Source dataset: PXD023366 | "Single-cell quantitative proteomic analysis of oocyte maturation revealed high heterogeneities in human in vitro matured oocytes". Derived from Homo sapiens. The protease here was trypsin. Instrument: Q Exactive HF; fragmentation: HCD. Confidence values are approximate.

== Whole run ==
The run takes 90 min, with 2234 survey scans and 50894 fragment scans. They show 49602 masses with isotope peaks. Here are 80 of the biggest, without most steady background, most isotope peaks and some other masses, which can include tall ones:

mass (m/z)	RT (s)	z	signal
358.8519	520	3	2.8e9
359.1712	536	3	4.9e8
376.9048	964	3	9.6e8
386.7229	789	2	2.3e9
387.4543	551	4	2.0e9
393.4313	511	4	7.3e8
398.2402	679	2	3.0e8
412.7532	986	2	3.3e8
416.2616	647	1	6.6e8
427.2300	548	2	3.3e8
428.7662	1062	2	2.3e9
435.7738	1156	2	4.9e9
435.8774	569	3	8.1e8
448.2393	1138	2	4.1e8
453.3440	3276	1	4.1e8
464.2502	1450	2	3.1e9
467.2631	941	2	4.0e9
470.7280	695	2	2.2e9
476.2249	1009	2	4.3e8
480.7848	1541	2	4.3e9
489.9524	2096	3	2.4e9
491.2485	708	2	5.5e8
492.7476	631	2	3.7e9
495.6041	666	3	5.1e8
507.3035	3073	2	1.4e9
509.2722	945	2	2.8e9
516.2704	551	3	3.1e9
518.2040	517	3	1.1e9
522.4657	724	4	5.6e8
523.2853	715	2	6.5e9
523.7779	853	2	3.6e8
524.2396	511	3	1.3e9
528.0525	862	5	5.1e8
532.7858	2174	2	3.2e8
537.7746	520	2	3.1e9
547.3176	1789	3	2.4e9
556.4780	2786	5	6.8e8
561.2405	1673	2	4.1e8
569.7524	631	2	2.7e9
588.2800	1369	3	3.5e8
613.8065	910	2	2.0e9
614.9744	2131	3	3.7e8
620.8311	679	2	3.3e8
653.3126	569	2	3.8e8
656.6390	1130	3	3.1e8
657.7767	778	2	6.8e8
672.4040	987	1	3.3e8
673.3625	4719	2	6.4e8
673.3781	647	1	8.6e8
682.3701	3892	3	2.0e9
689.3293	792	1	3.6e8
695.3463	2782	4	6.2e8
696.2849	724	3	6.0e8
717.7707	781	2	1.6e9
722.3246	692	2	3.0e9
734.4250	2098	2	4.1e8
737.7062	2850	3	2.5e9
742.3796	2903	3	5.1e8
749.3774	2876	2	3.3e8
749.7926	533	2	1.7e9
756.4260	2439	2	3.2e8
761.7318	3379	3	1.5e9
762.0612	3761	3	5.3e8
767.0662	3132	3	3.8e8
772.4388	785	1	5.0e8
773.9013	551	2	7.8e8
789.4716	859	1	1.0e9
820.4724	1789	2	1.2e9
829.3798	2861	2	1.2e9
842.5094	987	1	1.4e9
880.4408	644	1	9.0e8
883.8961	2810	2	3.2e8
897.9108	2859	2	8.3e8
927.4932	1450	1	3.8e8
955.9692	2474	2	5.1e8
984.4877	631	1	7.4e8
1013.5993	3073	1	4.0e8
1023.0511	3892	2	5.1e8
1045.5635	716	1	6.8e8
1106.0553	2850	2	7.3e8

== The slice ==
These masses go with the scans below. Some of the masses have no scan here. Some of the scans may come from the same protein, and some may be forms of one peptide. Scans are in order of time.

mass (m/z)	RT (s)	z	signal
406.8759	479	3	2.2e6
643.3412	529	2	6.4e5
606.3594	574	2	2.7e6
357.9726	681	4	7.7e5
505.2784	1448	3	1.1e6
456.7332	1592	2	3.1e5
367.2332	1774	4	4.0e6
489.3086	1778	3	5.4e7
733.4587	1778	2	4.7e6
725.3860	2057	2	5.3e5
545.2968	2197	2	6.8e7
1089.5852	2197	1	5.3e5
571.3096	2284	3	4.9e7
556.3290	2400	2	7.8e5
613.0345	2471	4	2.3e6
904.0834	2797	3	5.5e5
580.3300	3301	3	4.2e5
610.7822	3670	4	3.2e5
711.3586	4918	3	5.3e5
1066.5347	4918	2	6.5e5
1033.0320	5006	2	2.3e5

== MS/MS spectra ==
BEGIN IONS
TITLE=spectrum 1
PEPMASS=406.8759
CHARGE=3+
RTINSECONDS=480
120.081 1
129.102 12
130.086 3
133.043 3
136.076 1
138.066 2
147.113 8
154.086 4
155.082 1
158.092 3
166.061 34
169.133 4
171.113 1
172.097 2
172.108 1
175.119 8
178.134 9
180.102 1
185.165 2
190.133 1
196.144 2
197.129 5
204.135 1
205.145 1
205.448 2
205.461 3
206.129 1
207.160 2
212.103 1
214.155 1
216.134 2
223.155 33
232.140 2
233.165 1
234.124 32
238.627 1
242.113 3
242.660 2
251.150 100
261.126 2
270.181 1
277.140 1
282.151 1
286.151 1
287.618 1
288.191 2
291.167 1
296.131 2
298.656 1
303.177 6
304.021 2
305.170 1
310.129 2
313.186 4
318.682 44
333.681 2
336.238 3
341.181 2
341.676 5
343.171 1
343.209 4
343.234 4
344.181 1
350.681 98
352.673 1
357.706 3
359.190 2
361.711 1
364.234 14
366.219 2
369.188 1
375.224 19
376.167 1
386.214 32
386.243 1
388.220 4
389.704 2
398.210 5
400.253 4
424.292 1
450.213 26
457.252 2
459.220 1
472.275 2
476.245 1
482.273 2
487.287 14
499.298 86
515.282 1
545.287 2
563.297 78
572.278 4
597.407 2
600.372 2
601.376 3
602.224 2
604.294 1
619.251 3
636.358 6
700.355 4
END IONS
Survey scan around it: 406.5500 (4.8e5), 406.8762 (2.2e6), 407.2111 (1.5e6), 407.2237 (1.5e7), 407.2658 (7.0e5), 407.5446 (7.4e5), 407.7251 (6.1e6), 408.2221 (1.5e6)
Putative peptide: SKENC[Carbamidomethyl]ISGPVK
Confidence in the match: 0.90
Protein: Aurora kinase A (AURKA, O14965)
Assignments: 129.102 y1-H2O; 130.086 y1-NH3; 133.043 imm(C(cam)); 147.113 y1; 216.134 b2; 310.129 b5^2+; 343.234 y3; 400.253 y4; 459.220 b4; 487.287 y5; 600.372 y6; 602.224 b5-NH3; 619.251 b5

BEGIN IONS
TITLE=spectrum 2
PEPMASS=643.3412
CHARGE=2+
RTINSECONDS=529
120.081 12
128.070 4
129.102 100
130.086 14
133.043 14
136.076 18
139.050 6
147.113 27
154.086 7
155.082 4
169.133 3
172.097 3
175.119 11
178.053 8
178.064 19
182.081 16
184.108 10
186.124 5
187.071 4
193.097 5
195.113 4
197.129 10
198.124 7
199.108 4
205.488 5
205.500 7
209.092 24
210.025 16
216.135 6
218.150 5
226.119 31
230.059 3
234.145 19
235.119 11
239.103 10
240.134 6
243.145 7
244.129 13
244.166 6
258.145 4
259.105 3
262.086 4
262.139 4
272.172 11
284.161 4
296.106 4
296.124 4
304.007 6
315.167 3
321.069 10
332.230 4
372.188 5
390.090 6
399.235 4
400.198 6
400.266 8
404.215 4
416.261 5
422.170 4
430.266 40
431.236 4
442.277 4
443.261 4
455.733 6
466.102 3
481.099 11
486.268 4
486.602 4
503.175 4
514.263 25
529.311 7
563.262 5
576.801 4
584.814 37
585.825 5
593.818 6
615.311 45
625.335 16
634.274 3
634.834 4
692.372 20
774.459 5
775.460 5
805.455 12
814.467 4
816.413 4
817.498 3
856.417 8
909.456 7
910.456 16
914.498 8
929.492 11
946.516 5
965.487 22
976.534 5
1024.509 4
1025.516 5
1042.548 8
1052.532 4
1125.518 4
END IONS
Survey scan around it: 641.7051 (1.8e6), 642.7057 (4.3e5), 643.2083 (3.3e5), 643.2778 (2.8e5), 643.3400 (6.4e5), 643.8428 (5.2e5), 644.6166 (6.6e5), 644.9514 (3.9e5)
Putative peptide: DKQEQNIPVSK
Confidence in the match: 0.99
Protein: Ovochymase-1 (OVCH1, Q7RTY7)
Assignments: 129.102 y1-H2O; 130.086 y1-NH3; 147.113 y1; 216.135 a2; 226.119 b2-H2O; 234.145 y2; 244.129 b2; 284.161 int PVS; 372.188 b3; 430.266 y4; 514.263 int KQEQ; 585.825 y10^2+; 634.834 precursor-NH3^2+; 856.417 b7; 914.498 y8; 1042.548 y9; 1052.532 b9

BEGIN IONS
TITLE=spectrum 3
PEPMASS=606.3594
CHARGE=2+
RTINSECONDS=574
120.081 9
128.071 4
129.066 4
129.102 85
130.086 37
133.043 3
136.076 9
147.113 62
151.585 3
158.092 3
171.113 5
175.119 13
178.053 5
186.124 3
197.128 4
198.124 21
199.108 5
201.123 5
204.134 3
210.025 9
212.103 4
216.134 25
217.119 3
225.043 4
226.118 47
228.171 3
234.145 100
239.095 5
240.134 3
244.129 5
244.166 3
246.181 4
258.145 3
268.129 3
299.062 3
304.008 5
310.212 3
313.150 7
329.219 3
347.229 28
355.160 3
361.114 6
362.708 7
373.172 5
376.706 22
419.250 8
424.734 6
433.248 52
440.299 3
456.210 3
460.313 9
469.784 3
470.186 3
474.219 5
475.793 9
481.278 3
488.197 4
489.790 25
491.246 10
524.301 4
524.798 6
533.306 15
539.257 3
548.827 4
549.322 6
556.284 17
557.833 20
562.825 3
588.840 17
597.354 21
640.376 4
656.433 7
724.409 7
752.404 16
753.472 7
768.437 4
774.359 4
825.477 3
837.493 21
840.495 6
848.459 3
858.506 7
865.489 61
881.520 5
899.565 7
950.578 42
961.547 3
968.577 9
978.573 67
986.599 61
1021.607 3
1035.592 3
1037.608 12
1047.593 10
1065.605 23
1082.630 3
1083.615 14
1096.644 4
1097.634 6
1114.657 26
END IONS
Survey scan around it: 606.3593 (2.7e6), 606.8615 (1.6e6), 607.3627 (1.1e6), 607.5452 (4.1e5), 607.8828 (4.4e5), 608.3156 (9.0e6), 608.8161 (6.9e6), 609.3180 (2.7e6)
Putative peptide: PQSSRPVLLSK
Confidence in the match: 0.99
Protein: WD repeat and FYVE domain-containing protein 1 (WDFY1, Q8IWB7)
Assignments: 129.102 y1-H2O; 130.086 y1-NH3; 147.113 y1; 197.128 int PV; 198.124 a2; 201.123 int LS; 216.134 y2-H2O; 217.119 y2-NH3; 226.118 b2; 234.145 y2; 310.212 int PVL; 313.150 b3; 329.219 y3-H2O; 347.229 y3; 376.706 b7^2+; 424.734 b8-NH3^2+; 433.248 b8^2+; 460.313 y4; 481.278 b9-NH3^2+; 489.790 b9^2+; 524.301 b10-H2O^2+; 524.798 b10-NH3^2+; 533.306 b10^2+; 539.257 b5-NH3; 548.827 y10-H2O^2+; 549.322 y10-NH3^2+; 556.284 b5; 557.833 y10^2+; 597.354 precursor-H2O^2+; 656.433 y6; 724.409 a7; 752.404 b7; 837.493 a8; 848.459 b8-NH3; 865.489 b8; 899.565 y8; 950.578 a9; 961.547 b9-NH3; 978.573 b9; 986.599 y9; 1037.608 a10; 1047.593 b10-H2O; 1065.605 b10; 1096.644 y10-H2O; 1097.634 y10-NH3; 1114.657 y10

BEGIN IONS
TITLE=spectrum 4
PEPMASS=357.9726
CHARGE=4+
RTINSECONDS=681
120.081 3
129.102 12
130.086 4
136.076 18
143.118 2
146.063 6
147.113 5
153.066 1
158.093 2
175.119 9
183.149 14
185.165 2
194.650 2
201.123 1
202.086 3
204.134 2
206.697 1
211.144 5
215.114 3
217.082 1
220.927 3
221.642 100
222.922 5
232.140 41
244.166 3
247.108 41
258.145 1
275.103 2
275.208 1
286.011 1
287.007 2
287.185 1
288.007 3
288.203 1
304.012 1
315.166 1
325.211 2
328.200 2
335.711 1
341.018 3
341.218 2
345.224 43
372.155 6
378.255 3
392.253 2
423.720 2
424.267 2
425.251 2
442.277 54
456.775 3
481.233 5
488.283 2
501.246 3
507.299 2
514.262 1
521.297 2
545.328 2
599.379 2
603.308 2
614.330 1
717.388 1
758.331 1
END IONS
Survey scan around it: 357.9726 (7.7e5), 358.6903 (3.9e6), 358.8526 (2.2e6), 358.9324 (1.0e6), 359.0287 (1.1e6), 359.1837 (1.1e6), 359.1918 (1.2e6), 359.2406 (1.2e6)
Putative peptide: RLFRPIEELKK
Confidence in the match: 0.90
Protein: Nucleotide exchange factor SIL1 (SIL1, Q9H173)
Assignments: 120.081 imm(F); 129.102 y1-H2O; 130.086 y1-NH3; 147.113 y1; 194.650 y3^2+; 275.208 y2; 287.185 b4^2+; 335.711 b5^2+; 392.253 b6^2+; 456.775 b7^2+; 521.297 b8^2+

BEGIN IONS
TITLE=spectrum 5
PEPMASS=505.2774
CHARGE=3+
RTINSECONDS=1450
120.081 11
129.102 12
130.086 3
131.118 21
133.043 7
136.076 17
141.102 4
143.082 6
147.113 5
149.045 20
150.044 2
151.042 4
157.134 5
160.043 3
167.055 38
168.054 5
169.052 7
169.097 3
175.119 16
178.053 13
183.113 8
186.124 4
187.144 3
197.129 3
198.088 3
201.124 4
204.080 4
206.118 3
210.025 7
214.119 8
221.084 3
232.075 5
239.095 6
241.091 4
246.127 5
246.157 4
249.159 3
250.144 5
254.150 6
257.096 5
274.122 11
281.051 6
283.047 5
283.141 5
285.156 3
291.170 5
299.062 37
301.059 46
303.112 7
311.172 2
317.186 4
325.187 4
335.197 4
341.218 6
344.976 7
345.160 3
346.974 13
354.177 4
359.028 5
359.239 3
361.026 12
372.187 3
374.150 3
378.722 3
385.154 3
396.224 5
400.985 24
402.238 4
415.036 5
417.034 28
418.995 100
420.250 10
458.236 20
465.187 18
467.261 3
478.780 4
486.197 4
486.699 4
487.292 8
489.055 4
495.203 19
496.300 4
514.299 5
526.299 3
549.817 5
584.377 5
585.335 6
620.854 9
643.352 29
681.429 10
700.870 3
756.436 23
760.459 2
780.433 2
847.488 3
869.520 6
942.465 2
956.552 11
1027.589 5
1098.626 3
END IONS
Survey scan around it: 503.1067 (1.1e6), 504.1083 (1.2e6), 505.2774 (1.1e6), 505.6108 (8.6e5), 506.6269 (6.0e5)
Putative peptide: LC[Carbamidomethyl]AAAASILGKPADR
Confidence in the match: 0.99
Protein: D-dopachrome decarboxylase (DDT, P30046) (or a close relative)
Assignments: 133.043 imm(C(cam)); 175.119 y1; 246.127 a2; 274.122 b2; 285.156 y5-NH3^2+; 345.160 b3; 378.722 y7^2+; 458.236 y4; 478.780 y9^2+; 514.299 y10^2+; 549.817 y11^2+; 585.335 y12^2+; 620.854 y13^2+; 643.352 y6; 700.870 y14^2+; 756.436 y7; 869.520 y8; 956.552 y9; 1027.589 y10; 1098.626 y11

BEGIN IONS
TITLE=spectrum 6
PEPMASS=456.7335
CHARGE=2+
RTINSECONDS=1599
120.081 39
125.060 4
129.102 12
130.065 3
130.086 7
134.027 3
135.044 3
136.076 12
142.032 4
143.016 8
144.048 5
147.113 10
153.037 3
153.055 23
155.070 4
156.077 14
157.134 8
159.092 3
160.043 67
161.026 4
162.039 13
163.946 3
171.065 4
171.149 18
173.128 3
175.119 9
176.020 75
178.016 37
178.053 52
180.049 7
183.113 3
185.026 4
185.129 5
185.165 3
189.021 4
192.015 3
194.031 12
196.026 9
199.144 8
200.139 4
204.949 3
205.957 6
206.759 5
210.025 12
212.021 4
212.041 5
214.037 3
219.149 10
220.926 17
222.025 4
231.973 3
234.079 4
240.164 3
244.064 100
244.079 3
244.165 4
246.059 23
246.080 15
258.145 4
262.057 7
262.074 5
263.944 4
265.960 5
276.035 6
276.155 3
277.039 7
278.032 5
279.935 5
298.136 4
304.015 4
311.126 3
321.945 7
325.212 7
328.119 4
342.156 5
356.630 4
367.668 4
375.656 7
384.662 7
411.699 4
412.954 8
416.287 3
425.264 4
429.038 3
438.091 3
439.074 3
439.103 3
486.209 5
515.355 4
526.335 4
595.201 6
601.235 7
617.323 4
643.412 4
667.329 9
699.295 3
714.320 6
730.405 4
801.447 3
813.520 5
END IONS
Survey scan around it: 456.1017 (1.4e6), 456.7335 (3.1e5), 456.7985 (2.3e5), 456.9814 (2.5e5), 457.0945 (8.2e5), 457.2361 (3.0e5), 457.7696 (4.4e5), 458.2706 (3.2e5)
Putative peptide: VVIDGSWH
Confidence in the match: 0.65
Protein: NACHT, LRR and PYD domains-containing protein 5 (NLRP5, P59047), if the peptide is right
Assignments: 156.077 y1; 159.092 imm(W); 171.149 a2; 199.144 b2; 342.156 y2; 486.209 y4; 601.235 y5; 714.320 y6

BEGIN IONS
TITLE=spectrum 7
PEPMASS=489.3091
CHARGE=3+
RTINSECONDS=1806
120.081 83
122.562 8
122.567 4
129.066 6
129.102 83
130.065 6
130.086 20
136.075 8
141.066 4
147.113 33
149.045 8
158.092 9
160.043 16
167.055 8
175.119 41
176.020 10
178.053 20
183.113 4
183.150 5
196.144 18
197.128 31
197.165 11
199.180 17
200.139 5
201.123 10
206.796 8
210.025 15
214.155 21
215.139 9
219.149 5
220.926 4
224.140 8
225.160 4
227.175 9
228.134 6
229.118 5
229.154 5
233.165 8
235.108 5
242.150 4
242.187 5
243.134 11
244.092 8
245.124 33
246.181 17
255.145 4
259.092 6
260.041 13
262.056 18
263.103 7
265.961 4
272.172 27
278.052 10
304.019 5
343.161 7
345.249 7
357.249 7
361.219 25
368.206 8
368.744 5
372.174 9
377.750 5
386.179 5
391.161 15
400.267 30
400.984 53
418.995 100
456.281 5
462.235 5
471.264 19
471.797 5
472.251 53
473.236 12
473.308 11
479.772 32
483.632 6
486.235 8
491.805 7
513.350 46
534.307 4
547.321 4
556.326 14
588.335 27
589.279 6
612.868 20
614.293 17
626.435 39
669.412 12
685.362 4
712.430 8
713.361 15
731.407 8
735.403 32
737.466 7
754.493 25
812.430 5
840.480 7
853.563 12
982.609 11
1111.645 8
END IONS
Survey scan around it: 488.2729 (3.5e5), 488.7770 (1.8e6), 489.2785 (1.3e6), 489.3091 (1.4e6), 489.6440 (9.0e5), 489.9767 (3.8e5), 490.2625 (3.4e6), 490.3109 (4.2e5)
Putative peptide: KLLEEVQLLKPR
Confidence in the match: 0.99
Protein: NACHT, LRR and PYD domains-containing protein 5 (NLRP5, P59047)
Assignments: 158.092 y1-NH3; 175.119 y1; 225.160 b2-NH3; 242.187 b2; 255.145 y2-NH3; 272.172 y2; 372.174 int LEE; 377.750 y6^2+; 400.267 y3; 483.632 precursor-NH3^3+; 491.805 y8^2+; 513.350 y4; 547.321 y9-H2O^2+; 556.326 y9^2+; 612.868 y10^2+; 626.435 y5; 669.412 y11^2+; 712.430 b6; 737.466 y6-NH3; 754.493 y6; 840.480 b7; 853.563 y7; 982.609 y8; 1111.645 y9

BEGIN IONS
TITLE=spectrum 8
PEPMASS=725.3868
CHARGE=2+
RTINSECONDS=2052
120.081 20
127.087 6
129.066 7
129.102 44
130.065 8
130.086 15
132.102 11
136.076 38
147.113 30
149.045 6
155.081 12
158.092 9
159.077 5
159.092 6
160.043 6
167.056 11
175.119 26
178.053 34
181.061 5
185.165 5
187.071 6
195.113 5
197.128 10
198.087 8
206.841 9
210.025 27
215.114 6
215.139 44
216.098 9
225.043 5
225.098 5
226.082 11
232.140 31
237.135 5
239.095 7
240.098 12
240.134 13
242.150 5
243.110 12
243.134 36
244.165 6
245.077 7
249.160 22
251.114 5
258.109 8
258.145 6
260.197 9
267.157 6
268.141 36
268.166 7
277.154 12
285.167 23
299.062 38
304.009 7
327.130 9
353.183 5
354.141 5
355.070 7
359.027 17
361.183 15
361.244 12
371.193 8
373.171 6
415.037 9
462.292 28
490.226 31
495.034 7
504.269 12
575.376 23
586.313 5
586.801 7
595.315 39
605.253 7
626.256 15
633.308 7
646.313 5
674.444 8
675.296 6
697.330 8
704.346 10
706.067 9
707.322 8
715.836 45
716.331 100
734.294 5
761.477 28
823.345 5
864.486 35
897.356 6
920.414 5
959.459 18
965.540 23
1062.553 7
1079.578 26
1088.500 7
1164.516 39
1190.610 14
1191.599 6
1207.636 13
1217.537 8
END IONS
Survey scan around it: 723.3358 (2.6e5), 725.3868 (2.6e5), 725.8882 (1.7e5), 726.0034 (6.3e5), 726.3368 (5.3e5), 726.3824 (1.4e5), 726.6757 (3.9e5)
Putative peptide: LEQNTCSVITTLK
Confidence in the match: 0.99
Protein: WD repeat and FYVE domain-containing protein 1 (WDFY1, Q8IWB7)
Assignments: 129.102 y1-H2O; 130.086 y1-NH3; 147.113 y1; 215.139 a2; 243.134 b2; 260.197 y2; 353.183 b3-H2O; 361.244 y3; 371.193 b3; 462.292 y4; 575.376 y5; 595.315 y11-H2O^2+; 674.444 y6; 761.477 y7; 864.486 y8; 965.540 y9; 1062.553 y10-NH3; 1079.578 y10; 1190.610 y11-NH3; 1207.636 y11

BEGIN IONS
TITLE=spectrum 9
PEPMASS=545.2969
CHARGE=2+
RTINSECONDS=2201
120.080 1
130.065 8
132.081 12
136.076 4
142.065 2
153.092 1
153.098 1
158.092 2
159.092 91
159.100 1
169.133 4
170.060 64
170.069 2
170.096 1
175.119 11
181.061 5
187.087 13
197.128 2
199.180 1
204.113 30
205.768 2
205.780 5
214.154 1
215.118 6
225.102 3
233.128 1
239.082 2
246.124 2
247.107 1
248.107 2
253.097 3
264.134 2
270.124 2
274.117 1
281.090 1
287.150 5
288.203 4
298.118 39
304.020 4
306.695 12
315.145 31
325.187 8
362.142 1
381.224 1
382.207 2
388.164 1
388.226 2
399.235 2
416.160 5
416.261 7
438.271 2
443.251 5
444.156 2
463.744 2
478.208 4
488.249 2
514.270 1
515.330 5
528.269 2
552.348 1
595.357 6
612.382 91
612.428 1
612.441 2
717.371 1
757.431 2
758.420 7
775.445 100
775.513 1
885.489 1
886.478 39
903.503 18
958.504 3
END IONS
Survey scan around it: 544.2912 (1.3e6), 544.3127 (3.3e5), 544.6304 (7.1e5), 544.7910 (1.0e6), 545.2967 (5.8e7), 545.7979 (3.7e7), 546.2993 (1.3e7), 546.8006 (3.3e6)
Putative peptide: WQYPVQIR
Confidence in the match: 0.99
Protein: NACHT, LRR and PYD domains-containing protein 5 (NLRP5, P59047)
Assignments: 136.076 imm(Y); 158.092 y1-NH3; 159.092 imm(W); 169.133 int PV-CO; 175.119 y1; 197.128 int PV; 287.150 a2; 288.203 y2; 298.118 b2-NH3; 306.695 y5^2+; 315.145 b2; 325.187 int PVQ; 388.226 y6^2+; 399.235 y3-NH3; 416.261 y3; 438.271 int PVQI; 478.208 b3; 488.249 int QYPV; 515.330 y4; 595.357 y5-NH3; 612.382 y5; 758.420 y6-NH3; 775.445 y6; 886.478 y7-NH3; 903.503 y7

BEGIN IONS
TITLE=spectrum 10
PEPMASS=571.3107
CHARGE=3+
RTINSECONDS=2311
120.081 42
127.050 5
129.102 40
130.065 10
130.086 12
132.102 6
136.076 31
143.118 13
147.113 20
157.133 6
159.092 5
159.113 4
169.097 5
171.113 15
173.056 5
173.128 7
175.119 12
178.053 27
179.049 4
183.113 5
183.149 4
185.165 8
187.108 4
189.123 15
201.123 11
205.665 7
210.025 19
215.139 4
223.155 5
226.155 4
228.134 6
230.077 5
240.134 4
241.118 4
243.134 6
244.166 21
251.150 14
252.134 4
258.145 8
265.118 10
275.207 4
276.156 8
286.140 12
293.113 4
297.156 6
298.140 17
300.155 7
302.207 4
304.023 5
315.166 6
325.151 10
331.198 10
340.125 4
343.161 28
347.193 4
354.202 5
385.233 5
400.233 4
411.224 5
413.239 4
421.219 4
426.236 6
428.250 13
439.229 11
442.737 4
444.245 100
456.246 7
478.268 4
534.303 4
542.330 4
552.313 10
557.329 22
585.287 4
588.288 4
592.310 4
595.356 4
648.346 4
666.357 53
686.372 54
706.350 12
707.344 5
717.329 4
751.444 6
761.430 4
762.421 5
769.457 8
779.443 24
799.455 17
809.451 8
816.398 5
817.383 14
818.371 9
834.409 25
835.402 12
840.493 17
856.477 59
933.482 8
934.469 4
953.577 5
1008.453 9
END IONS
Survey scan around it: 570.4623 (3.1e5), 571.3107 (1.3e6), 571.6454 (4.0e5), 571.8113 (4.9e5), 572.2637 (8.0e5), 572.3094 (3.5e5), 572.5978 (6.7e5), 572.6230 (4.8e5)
Putative peptide: HLTSLNLVQNNFSPK
Confidence in the match: 0.99
Protein: NACHT, LRR and PYD domains-containing protein 5 (NLRP5, P59047)
Assignments: 120.081 imm(F); 129.102 y1-H2O; 130.086 y1-NH3; 147.113 y1; 223.155 a2; 226.155 y2-H2O; 244.166 y2; 251.150 b2; 297.156 int SLN-H2O; 315.166 int SLN; 331.198 y3; 421.219 b4-H2O; 428.250 int SLNL; 439.229 b4; 478.268 y4; 534.303 b5-H2O; 552.313 b5; 592.310 y5; 648.346 b6-H2O; 666.357 b6; 706.350 y6; 751.444 a7; 761.430 b7-H2O; 762.421 b7-NH3; 779.443 b7; 816.398 y7-H2O; 817.383 y7-NH3; 834.409 y7; 933.482 y8

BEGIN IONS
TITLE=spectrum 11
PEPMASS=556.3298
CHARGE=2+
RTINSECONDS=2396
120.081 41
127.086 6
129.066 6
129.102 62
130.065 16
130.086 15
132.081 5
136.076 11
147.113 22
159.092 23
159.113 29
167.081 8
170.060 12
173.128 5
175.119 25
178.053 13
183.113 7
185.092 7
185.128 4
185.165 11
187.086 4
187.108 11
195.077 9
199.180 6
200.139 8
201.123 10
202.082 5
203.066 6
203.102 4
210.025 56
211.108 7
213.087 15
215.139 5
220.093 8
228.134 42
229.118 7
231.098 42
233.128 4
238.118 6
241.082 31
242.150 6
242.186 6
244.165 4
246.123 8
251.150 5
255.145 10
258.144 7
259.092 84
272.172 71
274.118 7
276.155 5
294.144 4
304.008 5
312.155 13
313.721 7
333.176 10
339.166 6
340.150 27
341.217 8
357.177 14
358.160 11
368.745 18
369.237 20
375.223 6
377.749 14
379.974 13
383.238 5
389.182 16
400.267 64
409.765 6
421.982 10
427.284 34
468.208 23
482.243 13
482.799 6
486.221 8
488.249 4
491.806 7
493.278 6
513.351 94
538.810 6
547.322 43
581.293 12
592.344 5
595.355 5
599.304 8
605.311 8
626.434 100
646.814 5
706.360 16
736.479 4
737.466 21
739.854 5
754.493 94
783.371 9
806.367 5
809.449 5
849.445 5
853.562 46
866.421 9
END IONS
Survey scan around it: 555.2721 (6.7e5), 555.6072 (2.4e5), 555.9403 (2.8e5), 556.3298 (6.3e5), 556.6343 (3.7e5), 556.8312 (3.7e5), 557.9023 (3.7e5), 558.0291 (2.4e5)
Against scan 7, this peptide measures about 354.26 Da lighter. The peaks in common include that scan's y2, y3, y4, y5, y6, y6^2+, y7 and y8^2+. Moved by the same mass: scan 7's b6 to 358.160 (b3 here), b7 to 486.221 (b4 here).
Putative peptide: EEVQLLKPR
Confidence in the match: 0.99
Protein: NACHT, LRR and PYD domains-containing protein 5 (NLRP5, P59047)
Assignments: 175.119 y1; 200.139 int VQ-CO; 201.123 int EV-CO; 211.108 int EV-H2O; 228.134 int VQ; 229.118 int EV; 231.098 a2; 241.082 b2-H2O; 242.150 int QL; 242.186 int LK; 255.145 y2-NH3; 259.092 b2; 272.172 y2; 313.721 y5^2+; 339.166 int EVQ-H2O; 340.150 b3-H2O; 341.217 int VQL; 357.177 int EVQ; 358.160 b3; 369.237 y6-NH3^2+; 377.749 y6^2+; 383.238 y3-NH3; 400.267 y3; 427.284 y7^2+; 468.208 b4-H2O; 482.799 y8-H2O^2+; 486.221 b4; 491.806 y8^2+; 513.351 y4; 547.322 precursor-H2O^2+; 581.293 b5-H2O; 599.304 b5; 626.434 y5; 737.466 y6-NH3; 754.493 y6; 853.562 y7

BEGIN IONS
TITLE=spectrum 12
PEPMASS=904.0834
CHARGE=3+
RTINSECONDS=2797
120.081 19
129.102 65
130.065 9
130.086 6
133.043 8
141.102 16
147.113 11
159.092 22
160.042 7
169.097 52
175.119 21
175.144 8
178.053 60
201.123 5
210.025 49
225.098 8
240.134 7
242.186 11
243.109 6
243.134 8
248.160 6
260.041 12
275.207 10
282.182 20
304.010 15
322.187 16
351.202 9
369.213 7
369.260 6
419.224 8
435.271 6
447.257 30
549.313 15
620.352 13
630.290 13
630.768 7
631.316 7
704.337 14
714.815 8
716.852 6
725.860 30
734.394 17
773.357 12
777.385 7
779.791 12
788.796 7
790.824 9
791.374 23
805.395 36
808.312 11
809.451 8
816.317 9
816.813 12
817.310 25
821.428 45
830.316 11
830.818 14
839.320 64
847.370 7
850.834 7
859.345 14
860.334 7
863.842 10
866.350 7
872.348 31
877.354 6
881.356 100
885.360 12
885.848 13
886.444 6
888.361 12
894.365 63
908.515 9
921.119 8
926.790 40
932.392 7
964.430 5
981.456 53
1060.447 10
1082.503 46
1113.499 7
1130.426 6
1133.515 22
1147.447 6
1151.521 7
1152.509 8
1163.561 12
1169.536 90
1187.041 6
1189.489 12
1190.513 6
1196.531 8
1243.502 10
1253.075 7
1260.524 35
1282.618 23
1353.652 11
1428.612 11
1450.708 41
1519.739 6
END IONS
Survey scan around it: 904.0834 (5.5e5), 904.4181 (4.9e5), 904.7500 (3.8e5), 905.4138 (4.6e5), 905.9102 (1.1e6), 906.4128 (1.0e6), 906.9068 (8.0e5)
Putative peptide: IKDC[Carbamidomethyl]WDNQEAPALSTC[Carbamidomethyl]SNANIFR
Confidence in the match: 0.99
Protein: Cytoplasmic polyadenylation element-binding protein 1 (CPEB1, Q9BZB8)
Assignments: 120.081 imm(F); 133.043 imm(C(cam)); 159.092 imm(W); 175.119 y1; 240.134 int APA; 242.186 b2; 282.182 int PAL; 322.187 y2; 369.213 int PALS; 435.271 y3; 549.313 y4; 620.352 y5; 630.290 int PALSTC[Carbamidomethyl]; 630.768 b10^2+; 714.815 b12^2+; 716.852 y13-H2O^2+; 725.860 y13^2+; 734.394 y6; 821.428 y7; 932.392 b7; 964.430 y8-NH3; 981.456 y8; 1060.447 b8; 1082.503 y9; 1151.521 y10-H2O; 1152.509 y10-NH3; 1169.536 y10; 1189.489 b9; 1243.502 b10-NH3; 1260.524 b10; 1282.618 y11; 1353.652 y12; 1428.612 b12; 1450.708 y13

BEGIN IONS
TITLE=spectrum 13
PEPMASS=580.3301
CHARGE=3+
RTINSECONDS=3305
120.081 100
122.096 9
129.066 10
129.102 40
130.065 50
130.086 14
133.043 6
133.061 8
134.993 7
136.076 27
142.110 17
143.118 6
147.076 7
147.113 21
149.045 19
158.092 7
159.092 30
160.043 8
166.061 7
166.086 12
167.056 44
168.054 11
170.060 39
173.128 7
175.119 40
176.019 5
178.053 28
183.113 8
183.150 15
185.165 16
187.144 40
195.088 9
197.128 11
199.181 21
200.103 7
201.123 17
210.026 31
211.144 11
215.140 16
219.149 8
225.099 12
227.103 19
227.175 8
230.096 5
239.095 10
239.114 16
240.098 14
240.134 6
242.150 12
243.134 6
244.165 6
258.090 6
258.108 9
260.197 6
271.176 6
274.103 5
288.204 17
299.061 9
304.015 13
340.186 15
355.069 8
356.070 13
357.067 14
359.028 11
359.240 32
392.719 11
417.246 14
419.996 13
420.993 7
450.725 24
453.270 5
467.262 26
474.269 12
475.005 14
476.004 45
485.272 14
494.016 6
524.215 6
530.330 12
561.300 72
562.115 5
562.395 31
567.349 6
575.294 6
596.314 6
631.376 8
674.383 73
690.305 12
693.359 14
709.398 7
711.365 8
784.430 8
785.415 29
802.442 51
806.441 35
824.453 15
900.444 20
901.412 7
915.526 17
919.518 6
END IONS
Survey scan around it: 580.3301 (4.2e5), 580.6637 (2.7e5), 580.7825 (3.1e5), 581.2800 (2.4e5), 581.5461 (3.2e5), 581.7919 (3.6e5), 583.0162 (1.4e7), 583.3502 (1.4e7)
Putative peptide: EQKVPEILQLSDALR
Confidence in the match: 0.99
Protein: Cysteine--tRNA ligase, cytoplasmic (CARS1, P49589)
Assignments: 158.092 y1-NH3; 175.119 y1; 240.098 b2-H2O; 258.108 b2; 271.176 y2-NH3; 274.103 int SDA; 288.204 y2; 340.186 int PEI; 359.240 y3; 392.719 y7-H2O^2+; 453.270 int PEIL; 467.262 b4-H2O; 474.269 y4; 485.272 b4; 561.300 y5; 674.383 y6; 693.359 b6-H2O; 711.365 b6; 784.430 y7-H2O; 785.415 y7-NH3; 802.442 y7; 806.441 b7-H2O; 824.453 b7; 915.526 y8; 919.518 b8-H2O

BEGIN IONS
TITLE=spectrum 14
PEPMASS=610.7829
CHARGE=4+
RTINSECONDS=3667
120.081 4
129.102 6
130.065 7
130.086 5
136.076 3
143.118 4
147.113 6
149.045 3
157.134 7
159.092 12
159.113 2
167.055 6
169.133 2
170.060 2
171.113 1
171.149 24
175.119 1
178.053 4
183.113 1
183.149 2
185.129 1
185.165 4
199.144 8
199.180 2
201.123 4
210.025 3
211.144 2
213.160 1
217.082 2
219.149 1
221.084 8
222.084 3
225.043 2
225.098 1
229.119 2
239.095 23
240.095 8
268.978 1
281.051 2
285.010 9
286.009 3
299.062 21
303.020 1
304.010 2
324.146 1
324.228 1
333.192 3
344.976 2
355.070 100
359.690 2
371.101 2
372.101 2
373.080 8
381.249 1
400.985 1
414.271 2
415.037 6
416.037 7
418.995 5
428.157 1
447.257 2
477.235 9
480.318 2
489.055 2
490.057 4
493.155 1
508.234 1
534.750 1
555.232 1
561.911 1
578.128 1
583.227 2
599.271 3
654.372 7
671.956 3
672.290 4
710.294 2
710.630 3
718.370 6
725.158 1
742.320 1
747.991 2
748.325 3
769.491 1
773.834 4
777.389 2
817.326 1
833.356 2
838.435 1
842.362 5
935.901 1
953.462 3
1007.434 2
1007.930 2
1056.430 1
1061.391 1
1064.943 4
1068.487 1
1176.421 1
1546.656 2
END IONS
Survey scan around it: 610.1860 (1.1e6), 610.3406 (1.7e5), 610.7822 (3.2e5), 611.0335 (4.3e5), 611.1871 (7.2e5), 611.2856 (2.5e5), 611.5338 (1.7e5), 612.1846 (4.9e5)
Putative peptide: VVIDGSWHSFDEDDRYWWK
Confidence in the match: 0.99
Protein: NACHT, LRR and PYD domains-containing protein 5 (NLRP5, P59047)
Assignments: 120.081 imm(F); 129.102 y1-H2O; 130.086 y1-NH3; 136.076 imm(Y); 147.113 y1; 159.092 imm(W); 171.149 a2; 199.144 b2; 333.192 y2; 477.235 y6^2+; 534.750 y7^2+; 561.911 y12^3+; 599.271 y8^2+; 671.956 y15^3+; 672.290 y15^3+ isotope; 710.294 y16^3+; 710.630 y16^3+ isotope; 747.991 y17^3+; 748.325 y17^3+ isotope; 773.834 y11^2+; 833.356 y12-H2O^2+; 838.435 y5; 842.362 y12^2+; 953.462 y6; 1007.434 y15^2+; 1007.930 y15^2+ isotope; 1056.430 y16-NH3^2+; 1064.943 y16^2+; 1068.487 y7; 1546.656 y11

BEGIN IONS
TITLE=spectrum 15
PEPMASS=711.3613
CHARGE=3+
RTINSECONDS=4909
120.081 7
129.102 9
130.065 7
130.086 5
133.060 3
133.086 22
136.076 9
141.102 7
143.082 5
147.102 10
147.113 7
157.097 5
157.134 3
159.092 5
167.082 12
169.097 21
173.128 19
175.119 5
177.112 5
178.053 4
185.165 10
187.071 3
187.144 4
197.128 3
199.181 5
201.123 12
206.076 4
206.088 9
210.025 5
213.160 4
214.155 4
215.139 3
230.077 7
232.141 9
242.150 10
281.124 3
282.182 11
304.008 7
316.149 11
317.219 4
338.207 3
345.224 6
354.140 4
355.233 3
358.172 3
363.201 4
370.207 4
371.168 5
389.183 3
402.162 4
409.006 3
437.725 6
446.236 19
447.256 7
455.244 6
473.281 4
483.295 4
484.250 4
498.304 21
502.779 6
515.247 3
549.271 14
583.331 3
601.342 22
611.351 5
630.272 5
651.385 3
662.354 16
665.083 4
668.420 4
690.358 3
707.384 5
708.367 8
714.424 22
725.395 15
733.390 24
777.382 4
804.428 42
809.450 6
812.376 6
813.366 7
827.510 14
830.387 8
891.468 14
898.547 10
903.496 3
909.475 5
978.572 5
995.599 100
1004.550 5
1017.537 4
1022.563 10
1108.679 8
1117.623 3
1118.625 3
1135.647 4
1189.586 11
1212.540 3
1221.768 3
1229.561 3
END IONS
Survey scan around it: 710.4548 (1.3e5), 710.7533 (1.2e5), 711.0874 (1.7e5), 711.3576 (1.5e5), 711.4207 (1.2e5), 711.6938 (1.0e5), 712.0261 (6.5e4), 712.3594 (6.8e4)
Putative peptide: SLDLTDNALGDGGVAALCEGLK
Confidence in the match: 0.99
Protein: NACHT, LRR and PYD domains-containing protein 5 (NLRP5, P59047)
Assignments: 129.102 y1-H2O; 130.086 y1-NH3; 147.113 y1; 173.128 a2; 201.123 b2; 230.077 int GDG; 242.150 int ALG; 316.149 b3; 317.219 y3; 355.233 int VAAL; 402.162 int TDNA; 549.271 y5; 662.354 y6; 733.390 y7; 804.428 y8; 812.376 b8-H2O; 813.366 b8-NH3; 830.387 b8; 903.496 y9; 1017.537 y11; 1189.586 y13; 1212.540 b13-NH3; 1229.561 b13

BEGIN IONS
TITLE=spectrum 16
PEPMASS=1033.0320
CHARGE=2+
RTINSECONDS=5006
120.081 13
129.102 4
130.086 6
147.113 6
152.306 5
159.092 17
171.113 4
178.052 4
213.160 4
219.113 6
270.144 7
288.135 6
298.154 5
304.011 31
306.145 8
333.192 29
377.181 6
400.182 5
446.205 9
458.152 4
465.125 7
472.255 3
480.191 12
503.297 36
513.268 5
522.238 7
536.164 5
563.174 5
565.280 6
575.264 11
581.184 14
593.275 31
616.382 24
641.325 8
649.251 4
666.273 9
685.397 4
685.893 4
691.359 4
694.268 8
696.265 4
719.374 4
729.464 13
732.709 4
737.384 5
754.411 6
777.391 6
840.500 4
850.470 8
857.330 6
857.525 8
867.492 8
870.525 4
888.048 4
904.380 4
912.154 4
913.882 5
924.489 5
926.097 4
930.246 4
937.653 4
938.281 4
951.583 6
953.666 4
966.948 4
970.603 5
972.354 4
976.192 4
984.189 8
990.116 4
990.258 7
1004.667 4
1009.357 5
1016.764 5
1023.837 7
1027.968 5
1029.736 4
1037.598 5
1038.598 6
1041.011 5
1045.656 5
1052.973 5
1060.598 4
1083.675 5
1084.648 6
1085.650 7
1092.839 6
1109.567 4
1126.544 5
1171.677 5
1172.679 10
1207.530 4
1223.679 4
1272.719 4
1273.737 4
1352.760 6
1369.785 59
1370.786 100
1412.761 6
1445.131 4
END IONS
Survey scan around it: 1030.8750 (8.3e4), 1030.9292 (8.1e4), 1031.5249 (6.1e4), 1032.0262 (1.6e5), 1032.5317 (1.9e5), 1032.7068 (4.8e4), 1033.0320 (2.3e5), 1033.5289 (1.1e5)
Putative peptide: LCSAFACPTSNLQIIGLWK
Confidence in the match: 0.99
Protein: NACHT, LRR and PYD domains-containing protein 5 (NLRP5, P59047)
Assignments: 120.081 imm(F); 129.102 y1-H2O; 130.086 y1-NH3; 147.113 y1; 159.092 imm(W); 288.135 int SAF-H2O; 306.145 int SAF; 333.192 y2; 377.181 int SAFA; 400.182 int PTSN; 503.297 y4; 513.268 int PTSNL; 522.238 b5; 565.280 a6; 575.264 b6-H2O; 593.275 b6; 616.382 y5; 641.325 int PTSNLQ; 685.397 y12^2+; 729.464 y6; 840.500 y7-NH3; 857.525 y7; 970.603 y8; 1084.648 y9; 1085.650 y9 isotope; 1171.677 y10; 1352.760 y12-NH3; 1369.785 y12

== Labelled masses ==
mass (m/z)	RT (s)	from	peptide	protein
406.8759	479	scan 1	SKENC[Carbamidomethyl]ISGPVK	AURKA
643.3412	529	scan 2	DKQEQNIPVSK	OVCH1
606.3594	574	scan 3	PQSSRPVLLSK	WDFY1
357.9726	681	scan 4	RLFRPIEELKK	SIL1
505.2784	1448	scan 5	LC[Carbamidomethyl]AAAASILGKPADR	DDT (or a close relative)
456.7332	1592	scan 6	VVIDGSWH (uncertain)	NLRP5, if the peptide is right
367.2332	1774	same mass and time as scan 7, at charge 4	KLLEEVQLLKPR	NLRP5
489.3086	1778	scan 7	KLLEEVQLLKPR	NLRP5
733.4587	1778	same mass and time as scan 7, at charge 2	KLLEEVQLLKPR	NLRP5
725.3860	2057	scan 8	LEQNTCSVITTLK	WDFY1
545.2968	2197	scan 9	WQYPVQIR	NLRP5
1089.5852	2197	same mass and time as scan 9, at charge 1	WQYPVQIR	NLRP5
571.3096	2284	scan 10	HLTSLNLVQNNFSPK	NLRP5
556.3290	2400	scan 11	EEVQLLKPR	NLRP5
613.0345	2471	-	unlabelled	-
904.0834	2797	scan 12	IKDC[Carbamidomethyl]WDNQEAPALSTC[Carbamidomethyl]SNANIFR	CPEB1
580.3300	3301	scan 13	EQKVPEILQLSDALR	CARS1
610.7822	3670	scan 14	VVIDGSWHSFDEDDRYWWK	NLRP5
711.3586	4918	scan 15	SLDLTDNALGDGGVAALCEGLK	NLRP5
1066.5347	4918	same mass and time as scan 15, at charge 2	SLDLTDNALGDGGVAALCEGLK	NLRP5
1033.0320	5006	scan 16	LCSAFACPTSNLQIIGLWK	NLRP5

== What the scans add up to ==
- Scans 3 and 8: 2 peptides of WD repeat and FYVE domain-containing protein 1 (WDFY1, Q8IWB7). These scans cover residues 9-19 and 184-196 of its 410 residues.
- Scans 7, 9, 10, 11, 14, 15 and 16: 7 peptides of NACHT, LRR and PYD domains-containing protein 5 (NLRP5, P59047). These scans cover residues 1069-1090, 1123-1137 and 1142-1199 of its 1200 residues. Scan 6 may belong here too.